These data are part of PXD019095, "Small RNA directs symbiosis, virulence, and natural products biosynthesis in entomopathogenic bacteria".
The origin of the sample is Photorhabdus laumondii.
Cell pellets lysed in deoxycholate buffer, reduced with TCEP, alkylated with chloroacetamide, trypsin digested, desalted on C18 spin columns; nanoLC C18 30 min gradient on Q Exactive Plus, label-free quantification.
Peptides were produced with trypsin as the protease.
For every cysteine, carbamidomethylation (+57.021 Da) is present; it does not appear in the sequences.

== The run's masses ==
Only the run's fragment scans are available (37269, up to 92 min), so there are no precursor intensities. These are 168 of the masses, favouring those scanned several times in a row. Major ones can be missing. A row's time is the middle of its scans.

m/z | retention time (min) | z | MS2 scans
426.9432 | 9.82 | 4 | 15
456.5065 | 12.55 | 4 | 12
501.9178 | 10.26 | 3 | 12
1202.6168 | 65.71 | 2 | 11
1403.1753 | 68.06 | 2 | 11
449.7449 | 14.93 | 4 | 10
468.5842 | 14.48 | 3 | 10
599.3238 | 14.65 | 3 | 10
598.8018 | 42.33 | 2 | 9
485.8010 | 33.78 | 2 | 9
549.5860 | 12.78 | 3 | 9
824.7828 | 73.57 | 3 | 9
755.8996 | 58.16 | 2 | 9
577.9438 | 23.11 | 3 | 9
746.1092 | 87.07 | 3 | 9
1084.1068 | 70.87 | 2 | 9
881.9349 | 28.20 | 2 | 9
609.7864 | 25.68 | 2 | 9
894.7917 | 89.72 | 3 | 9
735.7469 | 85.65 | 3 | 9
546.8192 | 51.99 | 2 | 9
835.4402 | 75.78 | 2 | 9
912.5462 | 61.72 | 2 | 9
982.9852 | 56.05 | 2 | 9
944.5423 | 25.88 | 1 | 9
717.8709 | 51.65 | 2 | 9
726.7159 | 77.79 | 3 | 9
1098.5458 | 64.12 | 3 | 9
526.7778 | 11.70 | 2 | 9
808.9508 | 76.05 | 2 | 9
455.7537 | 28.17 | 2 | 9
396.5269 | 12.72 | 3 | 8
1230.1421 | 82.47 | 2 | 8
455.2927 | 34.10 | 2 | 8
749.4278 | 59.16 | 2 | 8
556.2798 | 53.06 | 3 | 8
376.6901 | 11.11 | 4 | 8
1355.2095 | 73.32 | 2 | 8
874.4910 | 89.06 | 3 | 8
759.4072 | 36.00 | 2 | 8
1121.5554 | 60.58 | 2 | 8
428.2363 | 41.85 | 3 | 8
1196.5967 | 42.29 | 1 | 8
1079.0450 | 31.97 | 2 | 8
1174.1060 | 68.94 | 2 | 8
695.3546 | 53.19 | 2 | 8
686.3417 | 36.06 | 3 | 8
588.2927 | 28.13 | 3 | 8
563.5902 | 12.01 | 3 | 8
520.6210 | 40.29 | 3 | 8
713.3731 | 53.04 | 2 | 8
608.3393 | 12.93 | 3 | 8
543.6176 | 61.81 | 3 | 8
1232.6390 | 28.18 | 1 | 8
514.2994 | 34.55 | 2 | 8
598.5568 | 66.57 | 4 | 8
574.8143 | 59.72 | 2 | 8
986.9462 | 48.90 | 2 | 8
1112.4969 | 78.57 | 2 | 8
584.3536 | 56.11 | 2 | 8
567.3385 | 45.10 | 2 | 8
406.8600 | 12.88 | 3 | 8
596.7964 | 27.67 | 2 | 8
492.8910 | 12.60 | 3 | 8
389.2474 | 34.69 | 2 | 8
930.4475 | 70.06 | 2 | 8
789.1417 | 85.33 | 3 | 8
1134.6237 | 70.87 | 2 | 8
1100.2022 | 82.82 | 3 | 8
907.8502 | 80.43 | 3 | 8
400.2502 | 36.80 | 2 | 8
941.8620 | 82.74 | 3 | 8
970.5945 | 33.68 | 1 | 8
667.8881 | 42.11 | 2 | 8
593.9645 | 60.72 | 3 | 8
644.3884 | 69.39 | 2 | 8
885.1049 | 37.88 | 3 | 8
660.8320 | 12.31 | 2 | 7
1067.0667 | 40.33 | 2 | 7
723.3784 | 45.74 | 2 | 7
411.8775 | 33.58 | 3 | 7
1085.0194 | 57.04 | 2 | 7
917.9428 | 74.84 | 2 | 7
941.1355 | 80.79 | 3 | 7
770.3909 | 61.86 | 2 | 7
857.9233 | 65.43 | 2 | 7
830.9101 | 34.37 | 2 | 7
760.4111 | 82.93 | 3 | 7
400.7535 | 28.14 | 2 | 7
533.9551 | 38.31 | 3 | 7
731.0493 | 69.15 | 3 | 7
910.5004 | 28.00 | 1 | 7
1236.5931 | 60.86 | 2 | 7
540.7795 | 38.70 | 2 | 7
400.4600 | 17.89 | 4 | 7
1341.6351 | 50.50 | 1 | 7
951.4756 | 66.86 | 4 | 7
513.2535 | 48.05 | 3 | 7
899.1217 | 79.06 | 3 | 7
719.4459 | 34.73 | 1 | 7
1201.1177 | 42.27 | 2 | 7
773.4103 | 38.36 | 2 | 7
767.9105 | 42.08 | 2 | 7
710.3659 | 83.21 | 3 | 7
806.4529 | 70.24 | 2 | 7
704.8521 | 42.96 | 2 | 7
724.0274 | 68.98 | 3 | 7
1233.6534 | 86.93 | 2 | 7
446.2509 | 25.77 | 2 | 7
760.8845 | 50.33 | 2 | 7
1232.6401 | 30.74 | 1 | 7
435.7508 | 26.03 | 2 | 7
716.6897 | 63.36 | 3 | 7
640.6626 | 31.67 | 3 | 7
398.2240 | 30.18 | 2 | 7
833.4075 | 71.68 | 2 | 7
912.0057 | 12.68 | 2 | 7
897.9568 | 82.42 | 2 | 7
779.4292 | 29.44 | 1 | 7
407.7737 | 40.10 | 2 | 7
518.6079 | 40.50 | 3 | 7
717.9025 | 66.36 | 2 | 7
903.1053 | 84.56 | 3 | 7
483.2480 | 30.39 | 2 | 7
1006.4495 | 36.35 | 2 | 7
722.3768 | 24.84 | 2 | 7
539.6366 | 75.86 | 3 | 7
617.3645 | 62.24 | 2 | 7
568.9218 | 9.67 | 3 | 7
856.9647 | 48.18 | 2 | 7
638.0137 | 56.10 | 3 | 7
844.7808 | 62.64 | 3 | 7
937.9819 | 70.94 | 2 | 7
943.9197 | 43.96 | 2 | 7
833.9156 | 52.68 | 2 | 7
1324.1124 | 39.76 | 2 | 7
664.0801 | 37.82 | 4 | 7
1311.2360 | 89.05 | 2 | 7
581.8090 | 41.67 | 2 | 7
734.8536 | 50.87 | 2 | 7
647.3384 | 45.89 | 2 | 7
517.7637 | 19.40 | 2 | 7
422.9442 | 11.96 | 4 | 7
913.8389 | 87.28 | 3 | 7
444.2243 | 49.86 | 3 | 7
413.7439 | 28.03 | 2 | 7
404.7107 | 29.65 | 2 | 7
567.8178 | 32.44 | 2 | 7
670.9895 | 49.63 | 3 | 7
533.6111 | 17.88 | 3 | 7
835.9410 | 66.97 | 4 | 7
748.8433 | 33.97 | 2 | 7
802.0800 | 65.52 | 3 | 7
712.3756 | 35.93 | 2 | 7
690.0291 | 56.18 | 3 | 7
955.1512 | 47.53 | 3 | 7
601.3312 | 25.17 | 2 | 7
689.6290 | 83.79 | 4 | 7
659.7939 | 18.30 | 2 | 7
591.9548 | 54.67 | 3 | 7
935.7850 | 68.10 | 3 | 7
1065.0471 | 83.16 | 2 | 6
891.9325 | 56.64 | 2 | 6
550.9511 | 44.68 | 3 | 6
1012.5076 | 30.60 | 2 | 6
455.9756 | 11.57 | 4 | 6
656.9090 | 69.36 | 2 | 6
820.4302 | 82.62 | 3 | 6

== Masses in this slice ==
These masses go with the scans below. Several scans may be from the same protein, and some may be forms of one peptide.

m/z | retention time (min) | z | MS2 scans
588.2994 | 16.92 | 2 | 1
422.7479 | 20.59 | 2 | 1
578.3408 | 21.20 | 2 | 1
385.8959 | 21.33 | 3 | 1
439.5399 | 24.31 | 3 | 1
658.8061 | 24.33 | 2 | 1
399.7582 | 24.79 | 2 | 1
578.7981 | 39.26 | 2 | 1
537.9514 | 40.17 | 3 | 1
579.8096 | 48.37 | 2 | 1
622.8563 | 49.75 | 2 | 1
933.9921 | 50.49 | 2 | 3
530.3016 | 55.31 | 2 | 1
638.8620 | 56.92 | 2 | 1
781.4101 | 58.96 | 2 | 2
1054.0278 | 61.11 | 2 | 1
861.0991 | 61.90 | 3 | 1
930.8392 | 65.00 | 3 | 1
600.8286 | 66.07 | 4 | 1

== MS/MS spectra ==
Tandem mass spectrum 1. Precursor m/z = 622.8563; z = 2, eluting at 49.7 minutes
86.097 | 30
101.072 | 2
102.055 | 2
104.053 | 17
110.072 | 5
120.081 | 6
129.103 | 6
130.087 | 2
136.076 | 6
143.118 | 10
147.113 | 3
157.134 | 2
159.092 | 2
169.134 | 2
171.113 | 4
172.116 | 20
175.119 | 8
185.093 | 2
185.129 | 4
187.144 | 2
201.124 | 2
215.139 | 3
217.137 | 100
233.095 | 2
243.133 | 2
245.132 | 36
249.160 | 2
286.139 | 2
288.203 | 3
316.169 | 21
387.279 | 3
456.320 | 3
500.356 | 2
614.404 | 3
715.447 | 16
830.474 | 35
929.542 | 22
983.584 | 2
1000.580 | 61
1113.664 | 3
Top candidate: MIAVDTNIVLR 0.99
Identified fragments: immonium L/I (86.097) | immonium M (104.053) | int. AV-CO (143.118) | int. IA-CO (157.134) | int. AV (171.113) | y1 (175.119) | int. IA (185.129) | a2 (217.137) | b2 (245.132) | int. AVD (286.139) | y2 (288.203) | b3 (316.169) | y4 (500.356) | y5 (614.404) | y6 (715.447) | y7 (830.474) | y8 (929.542) | y9 (1000.580) | y10 (1113.664)

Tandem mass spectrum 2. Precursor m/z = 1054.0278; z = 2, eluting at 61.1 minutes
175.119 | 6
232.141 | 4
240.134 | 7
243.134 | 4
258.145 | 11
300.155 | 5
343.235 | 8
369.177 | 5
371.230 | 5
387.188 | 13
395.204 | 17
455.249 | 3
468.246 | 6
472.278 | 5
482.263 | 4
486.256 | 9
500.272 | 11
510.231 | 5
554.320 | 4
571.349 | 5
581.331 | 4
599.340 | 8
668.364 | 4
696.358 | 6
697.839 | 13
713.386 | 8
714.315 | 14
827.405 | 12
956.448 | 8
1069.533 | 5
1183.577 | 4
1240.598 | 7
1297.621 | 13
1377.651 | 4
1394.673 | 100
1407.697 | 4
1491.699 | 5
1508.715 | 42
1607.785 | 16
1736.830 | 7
Top candidate: LSGLEVNPGGNLELGFDYGR 0.99
Identified fragments: y1 (175.119) | y2 (232.141) | b3-H2O (240.134) | int. LE (243.134) | b3 (258.145) | int. GLE (300.155) | a4 (343.235) | b4 (371.230) | int. SGLE (387.188) | y3 (395.204) | a5 (472.278) | b5-H2O (482.263) | b5 (500.272) | y4 (510.231) | a6 (571.349) | b6-H2O (581.331) | b6 (599.340) | b7-NH3 (696.358) | y13++ (697.839) | b7 (713.386) | y6 (714.315) | y7 (827.405) | y8 (956.448) | y9 (1069.533) | y10 (1183.577) | y11 (1240.598) | y12 (1297.621) | y13-NH3 (1377.651) | y13 (1394.673) | y14-NH3 (1491.699) | y14 (1508.715) | y15 (1607.785) | y16 (1736.830)

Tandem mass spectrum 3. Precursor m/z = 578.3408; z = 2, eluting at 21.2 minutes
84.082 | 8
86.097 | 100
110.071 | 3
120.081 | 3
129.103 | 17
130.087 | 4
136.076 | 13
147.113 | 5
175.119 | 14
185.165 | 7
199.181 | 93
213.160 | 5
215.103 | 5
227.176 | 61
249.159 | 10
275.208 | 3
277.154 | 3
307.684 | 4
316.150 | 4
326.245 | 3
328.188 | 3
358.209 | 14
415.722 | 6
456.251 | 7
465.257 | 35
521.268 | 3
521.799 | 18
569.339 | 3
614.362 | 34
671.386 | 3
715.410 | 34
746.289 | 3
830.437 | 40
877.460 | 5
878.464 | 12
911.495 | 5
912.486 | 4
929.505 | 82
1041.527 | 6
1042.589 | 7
Top candidate: (+42.01)-IAVDTNIVLR 0.55; IGSPITDLALR 0.15
Identified fragments (best match): immonium L/I (86.097) | y1 (175.119) | int. VDT (316.150) | int. IVL (326.245) | y8++ (465.257) | prec-H2O++ (569.339) | y8-H2O (911.495) | y8-NH3 (912.486) | y8 (929.505)

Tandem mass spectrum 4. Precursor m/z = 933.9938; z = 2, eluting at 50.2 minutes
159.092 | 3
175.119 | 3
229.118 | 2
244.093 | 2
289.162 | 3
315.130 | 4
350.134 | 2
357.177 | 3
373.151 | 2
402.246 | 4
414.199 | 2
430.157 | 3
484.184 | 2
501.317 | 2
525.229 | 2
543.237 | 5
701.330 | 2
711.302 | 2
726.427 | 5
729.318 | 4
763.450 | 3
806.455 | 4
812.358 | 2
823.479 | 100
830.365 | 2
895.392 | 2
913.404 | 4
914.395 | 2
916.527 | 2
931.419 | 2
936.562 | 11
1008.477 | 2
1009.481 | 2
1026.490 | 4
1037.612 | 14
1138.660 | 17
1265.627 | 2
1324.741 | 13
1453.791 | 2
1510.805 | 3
Top candidate: LDQGEWTTLPPQVINR 0.99
Identified fragments: immonium W (159.092) | y1 (175.119) | b2 (229.118) | int. DQ (244.093) | y2 (289.162) | int. QGE (315.130) | b3 (357.177) | int. GEW (373.151) | y3 (402.246) | b4 (414.199) | int. DQGE (430.157) | y4 (501.317) | b5-H2O (525.229) | b5 (543.237) | a6 (701.330) | y6 (726.427) | b6 (729.318) | y7-NH3 (806.455) | b7-H2O (812.358) | y7 (823.479) | b7 (830.365) | b8-H2O (913.404) | b8-NH3 (914.395) | b8 (931.419) | y8 (936.562) | b9-H2O (1026.490) | y9 (1037.612) | y10 (1138.660) | y11 (1324.741) | y12 (1453.791) | y13 (1510.805)

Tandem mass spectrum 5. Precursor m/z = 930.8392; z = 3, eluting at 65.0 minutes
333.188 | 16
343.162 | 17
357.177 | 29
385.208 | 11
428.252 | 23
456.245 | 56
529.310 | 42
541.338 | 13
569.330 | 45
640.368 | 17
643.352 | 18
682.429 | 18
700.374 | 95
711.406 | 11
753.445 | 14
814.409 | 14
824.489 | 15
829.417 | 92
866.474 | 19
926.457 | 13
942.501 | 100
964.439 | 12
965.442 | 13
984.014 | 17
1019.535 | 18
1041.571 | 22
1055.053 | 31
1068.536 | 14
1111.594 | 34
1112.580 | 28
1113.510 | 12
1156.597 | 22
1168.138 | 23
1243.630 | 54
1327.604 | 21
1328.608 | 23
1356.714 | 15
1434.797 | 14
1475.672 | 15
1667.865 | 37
Top candidate: AGIDVIIAAGNKPDVISDVIEGNPVGTR 0.99
Identified fragments: y3 (333.188) | b4 (357.177) | int. GIDV (385.208) | a5 (428.252) | b5 (456.245) | y5 (529.310) | a6 (541.338) | b6 (569.330) | y6 (643.352) | y7 (700.374) | b8 (753.445) | b9 (824.489) | y8 (829.417) | b18-H2O++ (866.474) | y9 (942.501) | y19++ (984.014) | y20++ (1019.535) | y10 (1041.571) | y21++ (1055.053) | y22++ (1111.594) | y11 (1156.597) | y23++ (1168.138) | y12 (1243.630) | y13 (1356.714) | b15 (1434.797) | y16 (1667.865)

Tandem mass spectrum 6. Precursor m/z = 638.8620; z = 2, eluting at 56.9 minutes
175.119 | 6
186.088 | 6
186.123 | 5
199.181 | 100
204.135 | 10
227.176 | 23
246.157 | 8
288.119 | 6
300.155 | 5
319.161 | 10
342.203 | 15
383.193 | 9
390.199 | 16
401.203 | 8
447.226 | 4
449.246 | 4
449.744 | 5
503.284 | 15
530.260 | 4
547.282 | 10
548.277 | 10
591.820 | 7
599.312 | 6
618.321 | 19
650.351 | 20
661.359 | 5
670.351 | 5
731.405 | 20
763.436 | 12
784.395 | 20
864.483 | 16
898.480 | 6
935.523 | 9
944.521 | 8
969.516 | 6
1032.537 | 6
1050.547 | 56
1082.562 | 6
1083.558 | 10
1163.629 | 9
Top candidate: IIDATLFLADGK 0.99
Identified fragments: y2-H2O (186.123) | a2 (199.181) | y2 (204.135) | b2 (227.176) | int. DAT (288.119) | int. IDA (300.155) | y3 (319.161) | b3 (342.203) | y4 (390.199) | int. IDAT (401.203) | int. FLAD (447.226) | y5 (503.284) | y6 (650.351) | y7 (763.436) | y8 (864.483) | y9 (935.523) | y10-H2O (1032.537) | y10 (1050.547) | y11 (1163.629)
Probable co-eluting peptide: RAELEANLANVLATAEAR, 3+, precursor 638.01. Ions: y1 (175.119) | y2 (246.157) | y5 (547.282) | b5 (599.312) | y6 (618.321) | b6 (670.351) | y7 (731.405) | b7 (784.395) | y9 (944.521) | b10 (1082.562)

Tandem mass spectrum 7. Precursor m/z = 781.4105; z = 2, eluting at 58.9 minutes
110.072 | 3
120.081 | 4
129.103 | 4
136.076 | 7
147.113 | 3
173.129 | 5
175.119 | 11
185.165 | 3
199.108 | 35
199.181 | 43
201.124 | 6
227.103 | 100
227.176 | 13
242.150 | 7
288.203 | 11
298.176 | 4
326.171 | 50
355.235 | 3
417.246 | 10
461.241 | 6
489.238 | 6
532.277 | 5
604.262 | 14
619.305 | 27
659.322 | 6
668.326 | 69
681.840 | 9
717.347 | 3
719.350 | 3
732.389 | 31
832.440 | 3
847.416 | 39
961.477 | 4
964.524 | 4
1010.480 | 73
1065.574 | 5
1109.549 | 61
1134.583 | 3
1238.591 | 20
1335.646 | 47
Top candidate: LIPEVYDISDELR 0.99
Identified fragments: immonium Y (136.076) | int. IS-CO (173.129) | y1 (175.119) | int. PE-CO (199.108) | a2 (199.181) | int. IS (201.124) | int. PE (227.103) | b2 (227.176) | y2 (288.203) | int. PEV (326.171) | y3 (417.246) | int. PEVY (489.238) | y4 (532.277) | int. PEVYD (604.262) | y5 (619.305) | y11-H2O++ (659.322) | y11++ (668.326) | int. PEVYDI (717.347) | y6 (732.389) | y7 (847.416) | y8 (1010.480) | y9 (1109.549) | y10 (1238.591) | y11 (1335.646)

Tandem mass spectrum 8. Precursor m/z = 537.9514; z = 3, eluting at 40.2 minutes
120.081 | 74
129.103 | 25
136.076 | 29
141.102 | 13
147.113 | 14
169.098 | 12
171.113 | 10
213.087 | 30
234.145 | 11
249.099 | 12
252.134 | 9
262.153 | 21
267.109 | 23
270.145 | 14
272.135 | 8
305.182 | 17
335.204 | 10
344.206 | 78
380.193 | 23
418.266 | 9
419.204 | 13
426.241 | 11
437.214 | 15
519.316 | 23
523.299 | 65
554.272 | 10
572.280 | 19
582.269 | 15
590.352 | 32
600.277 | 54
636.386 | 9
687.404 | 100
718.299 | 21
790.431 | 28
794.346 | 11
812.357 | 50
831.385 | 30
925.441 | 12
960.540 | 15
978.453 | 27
Top candidate: EHLGYPDLPATIASK 0.99
Identified fragments: y1-H2O (129.103) | immonium Y (136.076) | int. PA-CO (141.102) | y1 (147.113) | int. PA (169.098) | int. LG (171.113) | int. PD (213.087) | y2 (234.145) | b2-H2O (249.099) | int. PAT-H2O (252.134) | b2 (267.109) | int. PAT (270.145) | y3 (305.182) | y7-H2O++ (335.204) | y7++ (344.206) | b3 (380.193) | y4 (418.266) | b4-H2O (419.204) | b4 (437.214) | y5 (519.316) | a5 (572.280) | b5-H2O (582.269) | y6 (590.352) | b5 (600.277) | y7 (687.404) | b7-H2O (794.346) | b7 (812.357) | b8 (925.441)

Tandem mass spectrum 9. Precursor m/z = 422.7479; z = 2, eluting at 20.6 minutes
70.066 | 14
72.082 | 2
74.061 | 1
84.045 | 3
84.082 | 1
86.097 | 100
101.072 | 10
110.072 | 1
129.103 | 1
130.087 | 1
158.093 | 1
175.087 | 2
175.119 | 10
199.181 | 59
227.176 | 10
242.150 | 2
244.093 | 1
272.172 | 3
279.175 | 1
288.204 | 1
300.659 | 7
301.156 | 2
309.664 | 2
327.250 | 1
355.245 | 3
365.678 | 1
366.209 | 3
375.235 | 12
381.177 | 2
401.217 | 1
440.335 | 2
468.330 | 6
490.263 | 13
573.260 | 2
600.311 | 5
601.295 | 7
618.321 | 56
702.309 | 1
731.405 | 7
Top candidate: LIQDSIR 0.98
Identified fragments: immonium Q-NH3 (84.045) | immonium L/I (86.097) | immonium Q (101.072) | y1-NH3 (158.093) | y1 (175.119) | a2 (199.181) | b2 (227.176) | int. IQ (242.150) | int. QD (244.093) | y2 (288.204) | y5-H2O++ (300.659) | y5-H2O++ iso1 (301.156) | y5++ (309.664) | y6++ (366.209) | y3 (375.235) | y4 (490.263) | y5-H2O (600.311) | y5-NH3 (601.295) | y5 (618.321) | y6 (731.405)

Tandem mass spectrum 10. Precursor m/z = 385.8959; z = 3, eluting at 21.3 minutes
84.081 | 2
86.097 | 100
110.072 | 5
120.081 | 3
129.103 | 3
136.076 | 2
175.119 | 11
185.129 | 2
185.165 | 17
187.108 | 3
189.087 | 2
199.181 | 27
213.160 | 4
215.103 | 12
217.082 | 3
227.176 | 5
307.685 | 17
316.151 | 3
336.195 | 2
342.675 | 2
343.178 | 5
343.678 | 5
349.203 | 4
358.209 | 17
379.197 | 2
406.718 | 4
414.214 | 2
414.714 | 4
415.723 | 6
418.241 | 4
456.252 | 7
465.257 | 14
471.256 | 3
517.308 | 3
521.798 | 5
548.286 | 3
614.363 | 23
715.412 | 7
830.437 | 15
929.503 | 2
Top candidate: (+42.01)-IAVDTNIVLR 0.60
Identified fragments: immonium L/I (86.097) | y1 (175.119) | int. VDT (316.151) | y8-H2O++ (456.252) | y8++ (465.257)

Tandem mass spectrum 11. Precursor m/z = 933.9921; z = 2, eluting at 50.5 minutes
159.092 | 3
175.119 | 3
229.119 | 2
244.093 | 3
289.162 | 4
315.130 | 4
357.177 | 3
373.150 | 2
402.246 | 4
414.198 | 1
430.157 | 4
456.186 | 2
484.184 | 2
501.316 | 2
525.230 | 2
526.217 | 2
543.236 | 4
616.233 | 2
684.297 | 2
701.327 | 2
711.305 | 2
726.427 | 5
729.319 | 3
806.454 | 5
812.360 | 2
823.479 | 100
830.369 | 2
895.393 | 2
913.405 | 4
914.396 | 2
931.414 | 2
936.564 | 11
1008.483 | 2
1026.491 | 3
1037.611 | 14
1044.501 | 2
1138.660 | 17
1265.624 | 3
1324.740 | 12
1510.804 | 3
Same precursor as scan 4 and at about the same time. Recurring here: that scan's y4, y6, y7, y8, y9, y10, y11 and y13.
Top candidate: LDQGEWTTLPPQVINR 0.99
Identified fragments: immonium W (159.092) | y1 (175.119) | b2 (229.119) | int. DQ (244.093) | y2 (289.162) | int. QGE (315.130) | b3 (357.177) | int. GEW (373.150) | y3 (402.246) | b4 (414.198) | int. DQGE (430.157) | y4 (501.316) | b5-H2O (525.230) | b5-NH3 (526.217) | b5 (543.236) | a6 (701.327) | b6-H2O (711.305) | y6 (726.427) | b6 (729.319) | y7-NH3 (806.454) | b7-H2O (812.360) | y7 (823.479) | b7 (830.369) | b8-H2O (913.405) | b8-NH3 (914.396) | b8 (931.414) | y8 (936.564) | b9-H2O (1026.491) | y9 (1037.611) | b9 (1044.501) | y10 (1138.660) | y11 (1324.740) | y13 (1510.804)

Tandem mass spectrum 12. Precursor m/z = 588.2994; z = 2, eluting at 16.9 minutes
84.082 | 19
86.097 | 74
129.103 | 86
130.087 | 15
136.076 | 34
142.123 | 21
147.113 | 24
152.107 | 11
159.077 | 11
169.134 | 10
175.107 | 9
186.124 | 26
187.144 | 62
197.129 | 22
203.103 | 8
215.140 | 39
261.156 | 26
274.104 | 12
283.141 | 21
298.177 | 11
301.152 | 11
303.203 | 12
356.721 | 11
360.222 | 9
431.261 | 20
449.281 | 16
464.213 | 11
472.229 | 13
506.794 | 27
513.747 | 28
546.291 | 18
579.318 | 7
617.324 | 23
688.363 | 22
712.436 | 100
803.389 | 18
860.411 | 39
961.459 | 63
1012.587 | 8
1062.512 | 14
Top candidate: LTTGDAADAVNK 0.99
Identified fragments: immonium K-NH3 (84.082) | immonium L/I (86.097) | y1-H2O (129.103) | y1-NH3 (130.087) | y1 (147.113) | int. TG (159.077) | int. TT-CO (175.107) | a2 (187.144) | b2-H2O (197.129) | int. TT (203.103) | b2 (215.140) | y2 (261.156) | int. TGD (274.104) | b3-H2O (298.177) | y3 (360.222) | y4 (431.261) | y10-H2O++ (472.229) | y5 (546.291) | y6 (617.324) | y7 (688.363) | y8 (803.389) | y9 (860.411) | y10 (961.459) | y11 (1062.512)

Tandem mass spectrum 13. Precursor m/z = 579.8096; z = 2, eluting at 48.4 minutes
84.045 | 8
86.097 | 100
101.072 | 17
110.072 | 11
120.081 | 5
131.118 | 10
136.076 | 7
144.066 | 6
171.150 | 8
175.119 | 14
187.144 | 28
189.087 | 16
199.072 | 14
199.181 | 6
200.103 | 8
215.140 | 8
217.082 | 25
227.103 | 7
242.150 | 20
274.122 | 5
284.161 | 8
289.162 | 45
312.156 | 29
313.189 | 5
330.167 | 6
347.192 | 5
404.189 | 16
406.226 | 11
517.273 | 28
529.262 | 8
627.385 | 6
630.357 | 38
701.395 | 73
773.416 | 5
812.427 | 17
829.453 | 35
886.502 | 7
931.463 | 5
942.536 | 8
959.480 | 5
Top candidate: DTLQALLDNR 0.99
Identified fragments: immonium Q-NH3 (84.045) | immonium L/I (86.097) | immonium Q (101.072) | y1 (175.119) | int. TL-CO (187.144) | a2 (189.087) | b2-H2O (199.072) | int. QA (200.103) | int. TL (215.140) | b2 (217.082) | int. LQ (242.150) | y2 (289.162) | b3-H2O (312.156) | int. LQA (313.189) | b3 (330.167) | y3 (404.189) | y7-H2O++ (406.226) | y4 (517.273) | b5 (529.262) | y5 (630.357) | y6 (701.395) | y7-NH3 (812.427) | y7 (829.453) | y8 (942.536)

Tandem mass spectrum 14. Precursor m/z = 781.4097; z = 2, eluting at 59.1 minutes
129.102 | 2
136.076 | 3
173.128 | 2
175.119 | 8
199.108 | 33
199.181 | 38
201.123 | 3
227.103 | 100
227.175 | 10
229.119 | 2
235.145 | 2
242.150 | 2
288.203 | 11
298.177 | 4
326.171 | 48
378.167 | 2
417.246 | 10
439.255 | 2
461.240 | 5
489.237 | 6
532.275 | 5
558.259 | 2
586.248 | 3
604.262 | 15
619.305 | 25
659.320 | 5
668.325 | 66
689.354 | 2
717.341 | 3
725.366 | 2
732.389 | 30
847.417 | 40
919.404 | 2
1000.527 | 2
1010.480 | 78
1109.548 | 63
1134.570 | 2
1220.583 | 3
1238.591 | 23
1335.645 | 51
Same precursor as scan 7 and at about the same time. Recurring here: scan 7's y5, y6, y7, y8, y9, y10, y11 and y11++.
Top candidate: LIPEVYDISDELR 0.99
Identified fragments: immonium Y (136.076) | int. IS-CO (173.128) | y1 (175.119) | int. PE-CO (199.108) | a2 (199.181) | int. IS (201.123) | int. PE (227.103) | b2 (227.175) | int. EV (229.119) | y2 (288.203) | int. PEV (326.171) | int. VYD (378.167) | y3 (417.246) | int. IPEV (439.255) | int. PEVY (489.237) | y4 (532.275) | int. PEVYD (604.262) | y5 (619.305) | y11-H2O++ (659.320) | y11++ (668.325) | int. PEVYDI (717.341) | y6 (732.389) | y7 (847.417) | y8 (1010.480) | y9 (1109.548) | y10-H2O (1220.583) | y10 (1238.591) | y11 (1335.645)

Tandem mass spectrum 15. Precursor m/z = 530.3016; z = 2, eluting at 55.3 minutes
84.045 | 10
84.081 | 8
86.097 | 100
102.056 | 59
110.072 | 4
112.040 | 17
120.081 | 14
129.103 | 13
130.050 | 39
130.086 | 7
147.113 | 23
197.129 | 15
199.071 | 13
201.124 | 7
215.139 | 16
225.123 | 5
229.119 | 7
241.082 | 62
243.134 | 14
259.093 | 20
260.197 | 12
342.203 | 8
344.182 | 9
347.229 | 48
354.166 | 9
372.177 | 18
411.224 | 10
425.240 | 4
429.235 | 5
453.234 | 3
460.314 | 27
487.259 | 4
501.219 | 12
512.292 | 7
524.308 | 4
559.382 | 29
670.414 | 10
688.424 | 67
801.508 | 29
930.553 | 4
Top candidate: (+42.01)-SEIEVISLK 0.99
Identified fragments: immonium E-H2O (84.045) | immonium K-NH3 (84.081) | immonium L/I (86.097) | a1 (102.056) | y1-H2O (129.103) | b1 (130.050) | y1-NH3 (130.086) | y1 (147.113) | int. IS (201.124) | int. EI-CO (215.139) | int. EI-H2O (225.123) | int. EV (229.119) | b2-H2O (241.082) | int. EI (243.134) | b2 (259.093) | y2 (260.197) | int. IEV (342.203) | a3 (344.182) | y3 (347.229) | b3-H2O (354.166) | b3 (372.177) | int. EVIS (429.235) | y4 (460.314) | b4 (501.219) | y5 (559.382) | y6-H2O (670.414) | y6 (688.424) | y7 (801.508) | y8 (930.553)

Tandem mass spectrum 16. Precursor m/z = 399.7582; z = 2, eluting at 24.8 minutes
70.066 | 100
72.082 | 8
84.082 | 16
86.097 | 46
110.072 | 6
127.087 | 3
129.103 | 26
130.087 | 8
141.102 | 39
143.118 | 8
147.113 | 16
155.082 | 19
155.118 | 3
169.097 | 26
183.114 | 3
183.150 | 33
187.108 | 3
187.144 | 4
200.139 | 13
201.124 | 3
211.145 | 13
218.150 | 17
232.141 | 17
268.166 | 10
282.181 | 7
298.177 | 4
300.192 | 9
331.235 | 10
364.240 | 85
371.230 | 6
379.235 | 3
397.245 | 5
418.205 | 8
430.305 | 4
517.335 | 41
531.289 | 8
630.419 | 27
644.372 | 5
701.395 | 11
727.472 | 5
Top candidate: APISVIAK 0.99
Identified fragments: immonium P (70.066) | immonium V (72.082) | immonium K-NH3 (84.082) | immonium L/I (86.097) | y1-H2O (129.103) | y1-NH3 (130.087) | a2 (141.102) | y1 (147.113) | b2 (169.097) | int. PI-CO (183.150) | int. SV (187.108) | y2-H2O (200.139) | y2-NH3 (201.124) | int. PI (211.145) | y2 (218.150) | b3 (282.181) | int. PIS (298.177) | int. ISV (300.192) | y3 (331.235) | y7++ (364.240) | int. SVIA (371.230) | int. PISV (397.245) | y4 (430.305) | y5 (517.335) | y6 (630.419) | y7 (727.472)

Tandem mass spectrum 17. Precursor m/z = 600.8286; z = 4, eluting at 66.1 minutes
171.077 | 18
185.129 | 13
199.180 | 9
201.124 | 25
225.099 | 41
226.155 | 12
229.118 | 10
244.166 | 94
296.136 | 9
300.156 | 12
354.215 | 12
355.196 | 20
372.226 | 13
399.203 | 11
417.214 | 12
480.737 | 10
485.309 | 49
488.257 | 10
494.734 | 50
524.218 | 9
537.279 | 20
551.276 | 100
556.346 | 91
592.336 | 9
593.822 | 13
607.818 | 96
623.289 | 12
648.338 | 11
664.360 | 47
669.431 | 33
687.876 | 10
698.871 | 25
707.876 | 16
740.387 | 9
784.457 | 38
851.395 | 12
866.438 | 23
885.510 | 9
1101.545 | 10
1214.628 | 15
Top candidate: SHANNVLDHLIISTTDLALQPK 0.99
Identified fragments: int. LA (185.129) | int. IS (201.124) | b2 (225.099) | y2-H2O (226.155) | int. LD (229.118) | y2 (244.166) | b3 (296.136) | int. DLA (300.156) | y3-H2O (354.215) | y3-NH3 (355.196) | y3 (372.226) | int. ANNV (399.203) | y4 (485.309) | b9++ (494.734) | b5 (524.218) | b10++ (551.276) | y5 (556.346) | b11++ (607.818) | b6 (623.289) | b12++ (664.360) | y6 (669.431) | b13-H2O++ (698.871) | b13++ (707.876) | y7 (784.457) | b8 (851.395) | b16++ (866.438) | y8 (885.510) | b10 (1101.545) | b11 (1214.628)

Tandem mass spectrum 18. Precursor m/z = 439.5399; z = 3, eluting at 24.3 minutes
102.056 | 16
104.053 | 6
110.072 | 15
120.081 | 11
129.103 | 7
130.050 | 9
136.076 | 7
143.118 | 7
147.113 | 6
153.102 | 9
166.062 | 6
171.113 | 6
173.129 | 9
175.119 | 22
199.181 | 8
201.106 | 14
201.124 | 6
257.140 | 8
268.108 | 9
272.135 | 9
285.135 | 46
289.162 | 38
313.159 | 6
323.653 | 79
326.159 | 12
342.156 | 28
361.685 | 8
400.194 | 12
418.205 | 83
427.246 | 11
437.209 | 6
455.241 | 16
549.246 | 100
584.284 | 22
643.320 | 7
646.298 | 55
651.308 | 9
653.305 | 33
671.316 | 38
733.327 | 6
Top candidate: FHGLESPMENR 0.99
Identified fragments: immonium E (102.056) | immonium M (104.053) | immonium H (110.072) | immonium F (120.081) | int. GL-CO (143.118) | int. GL (171.113) | y1 (175.119) | a2 (257.140) | y2-NH3 (272.135) | b2 (285.135) | y2 (289.162) | y5++ (323.653) | b3 (342.156) | y3-H2O (400.194) | y3 (418.205) | a4 (427.246) | int. HGLE (437.209) | b4 (455.241) | y4 (549.246) | b5 (584.284) | a6 (643.320) | y5 (646.298) | b6-H2O (653.305) | b6 (671.316) | y6 (733.327)

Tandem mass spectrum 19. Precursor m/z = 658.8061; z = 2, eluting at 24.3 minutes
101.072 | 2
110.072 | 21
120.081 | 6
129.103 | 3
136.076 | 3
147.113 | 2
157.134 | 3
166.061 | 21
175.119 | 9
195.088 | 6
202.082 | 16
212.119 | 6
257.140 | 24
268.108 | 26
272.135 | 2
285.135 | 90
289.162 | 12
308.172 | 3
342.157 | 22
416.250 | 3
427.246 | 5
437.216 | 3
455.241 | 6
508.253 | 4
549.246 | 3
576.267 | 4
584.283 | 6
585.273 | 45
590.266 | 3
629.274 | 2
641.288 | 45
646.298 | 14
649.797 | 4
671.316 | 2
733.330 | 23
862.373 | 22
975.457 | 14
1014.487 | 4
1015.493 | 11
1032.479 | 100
The same neutral mass as scan 18, at another charge and at about the same time. Recurring here: scan 18's b4, b5, b6, y1, y2, y4, y5 and y6.
Top candidate: FHGLESPMENR 0.99
Identified fragments: immonium H (110.072) | immonium F (120.081) | y1 (175.119) | int. HG (195.088) | a2 (257.140) | y2-NH3 (272.135) | b2 (285.135) | y2 (289.162) | int. HGL (308.172) | b3 (342.157) | a4 (427.246) | int. HGLE (437.216) | b4 (455.241) | y4 (549.246) | y10-H2O++ (576.267) | b5 (584.283) | y10++ (585.273) | y5-NH3 (629.274) | y5 (646.298) | prec-H2O++ (649.797) | b6 (671.316) | y6 (733.330) | y7 (862.373) | y8 (975.457) | y9 (1032.479)

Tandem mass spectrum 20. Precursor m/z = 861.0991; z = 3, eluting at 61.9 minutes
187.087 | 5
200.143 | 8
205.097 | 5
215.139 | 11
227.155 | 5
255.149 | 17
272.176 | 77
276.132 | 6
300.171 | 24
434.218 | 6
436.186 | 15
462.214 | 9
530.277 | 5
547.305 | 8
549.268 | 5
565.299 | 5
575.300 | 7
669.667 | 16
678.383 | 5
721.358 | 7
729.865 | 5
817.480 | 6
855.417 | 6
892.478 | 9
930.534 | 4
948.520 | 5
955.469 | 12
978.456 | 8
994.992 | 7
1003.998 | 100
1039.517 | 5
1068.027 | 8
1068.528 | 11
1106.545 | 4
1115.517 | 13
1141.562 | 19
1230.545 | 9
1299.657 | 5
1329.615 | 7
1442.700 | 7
Top candidate: WIFGAPPAGEIIVDHGAETAICEK 0.99
Identified fragments: int. FG (205.097) | a2 (272.176) | int. FGA (276.132) | b2 (300.171) | y3 (436.186) | a5 (547.305) | y4 (549.268) | int. PPAGEI (565.299) | b5 (575.300) | y6 (721.358) | prec-NH3+++ (855.417) | y18++ (955.469) | y9 (978.456) | y19-H2O++ (994.992) | y19++ (1003.998) | y20++ (1039.517) | y21++ (1068.027) | y21++ iso1 (1068.528) | y10 (1115.517) | y22++ (1141.562) | y11 (1230.545) | y12 (1329.615) | y13 (1442.700)

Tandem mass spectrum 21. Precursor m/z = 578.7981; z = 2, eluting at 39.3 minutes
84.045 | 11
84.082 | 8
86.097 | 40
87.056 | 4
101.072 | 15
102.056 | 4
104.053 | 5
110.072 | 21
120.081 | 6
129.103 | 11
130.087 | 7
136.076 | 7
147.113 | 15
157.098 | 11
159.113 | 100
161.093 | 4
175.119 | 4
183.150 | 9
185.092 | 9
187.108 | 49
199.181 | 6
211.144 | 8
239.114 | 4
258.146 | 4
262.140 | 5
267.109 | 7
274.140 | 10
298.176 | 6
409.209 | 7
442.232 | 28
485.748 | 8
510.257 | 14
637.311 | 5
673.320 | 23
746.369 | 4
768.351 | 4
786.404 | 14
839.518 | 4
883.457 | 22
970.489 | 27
Top candidate: SVSPLYTFDK 0.99
Identified fragments: immonium K-NH3 (84.082) | immonium L/I (86.097) | immonium F (120.081) | y1-H2O (129.103) | y1-NH3 (130.087) | immonium Y (136.076) | y1 (147.113) | int. SP-CO (157.098) | a2 (159.113) | int. PL-CO (183.150) | int. SP (185.092) | b2 (187.108) | int. PL (211.144) | y2 (262.140) | b3 (274.140) | int. SPL (298.176) | y3 (409.209) | y7++ (442.232) | y8++ (485.748) | y4 (510.257) | y5 (673.320) | y6 (786.404) | y7 (883.457) | y8 (970.489)

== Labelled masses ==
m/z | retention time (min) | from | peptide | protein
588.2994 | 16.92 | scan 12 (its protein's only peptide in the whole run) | LTTGDAADAVNK | ilvY (rests on one peptide)
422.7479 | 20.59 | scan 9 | LIQDSIR | icrp
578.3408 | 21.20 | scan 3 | (+42.01)-IAVDTNIVLR (uncertain) | Photorhabdus luminescens subsp. laumondii TTO1 complete genome segment 7/17 (Q7N5A6), if the peptide is right
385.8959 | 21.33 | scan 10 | (+42.01)-IAVDTNIVLR (uncertain) | Photorhabdus luminescens subsp. laumondii TTO1 complete genome segment 7/17 (Q7N5A6), if the peptide is right
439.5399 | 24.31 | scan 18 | FHGLESPMENR | proB
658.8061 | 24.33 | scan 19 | FHGLESPMENR | proB
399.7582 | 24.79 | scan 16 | APISVIAK | icrp
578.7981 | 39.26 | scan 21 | SVSPLYTFDK | Photorhabdus luminescens subsp. laumondii TTO1 complete genome segment 7/17 (Q7N5A6)
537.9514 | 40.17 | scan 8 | EHLGYPDLPATIASK | proB
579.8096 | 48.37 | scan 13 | DTLQALLDNR | proB
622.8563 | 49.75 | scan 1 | MIAVDTNIVLR | Photorhabdus luminescens subsp. laumondii TTO1 complete genome segment 7/17 (Q7N5A6)
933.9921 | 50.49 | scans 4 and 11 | LDQGEWTTLPPQVINR | icrp
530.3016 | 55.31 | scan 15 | (+42.01)-SEIEVISLK | icrp
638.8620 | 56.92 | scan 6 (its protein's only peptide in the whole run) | IIDATLFLADGK | RidA family protein (A0A6L9JL53) (rests on one peptide)
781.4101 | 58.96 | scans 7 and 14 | LIPEVYDISDELR | proB
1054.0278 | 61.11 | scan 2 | LSGLEVNPGGNLELGFDYGR | lamB
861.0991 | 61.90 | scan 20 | WIFGAPPAGEIIVDHGAETAICEK | proB
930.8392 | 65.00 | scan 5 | AGIDVIIAAGNKPDVISDVIEGNPVGTR | proB
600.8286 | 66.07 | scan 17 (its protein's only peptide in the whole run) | SHANNVLDHLIISTTDLALQPK | Type II toxin-antitoxin system RelE/ParE family toxin (A0A6L9JLM3) (rests on one peptide)

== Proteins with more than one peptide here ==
- Scans 1 and 21: 2 peptides of Photorhabdus luminescens subsp. laumondii TTO1 complete genome segment 7/17 (plu2050, Q7N5A6). These scans cover residues 1-11 and 124-133 of its 144 residues. Scans 3 and 10 may belong here too.
- Scans 4, 9, 11, 15 and 16: 4 peptides of Insecticidal crystal-related protein (icrp, A6XB69). These scans cover residues 2-18 and 29-51 of its 136 residues.
- Scans 5, 7, 8, 13, 14, 18, 19 and 20: 6 peptides of Glutamate 5-kinase (proB, Q7N7B2). These scans cover residues 59-73, 120-129, 188-200, 228-266 and 269-292 of its 368 residues.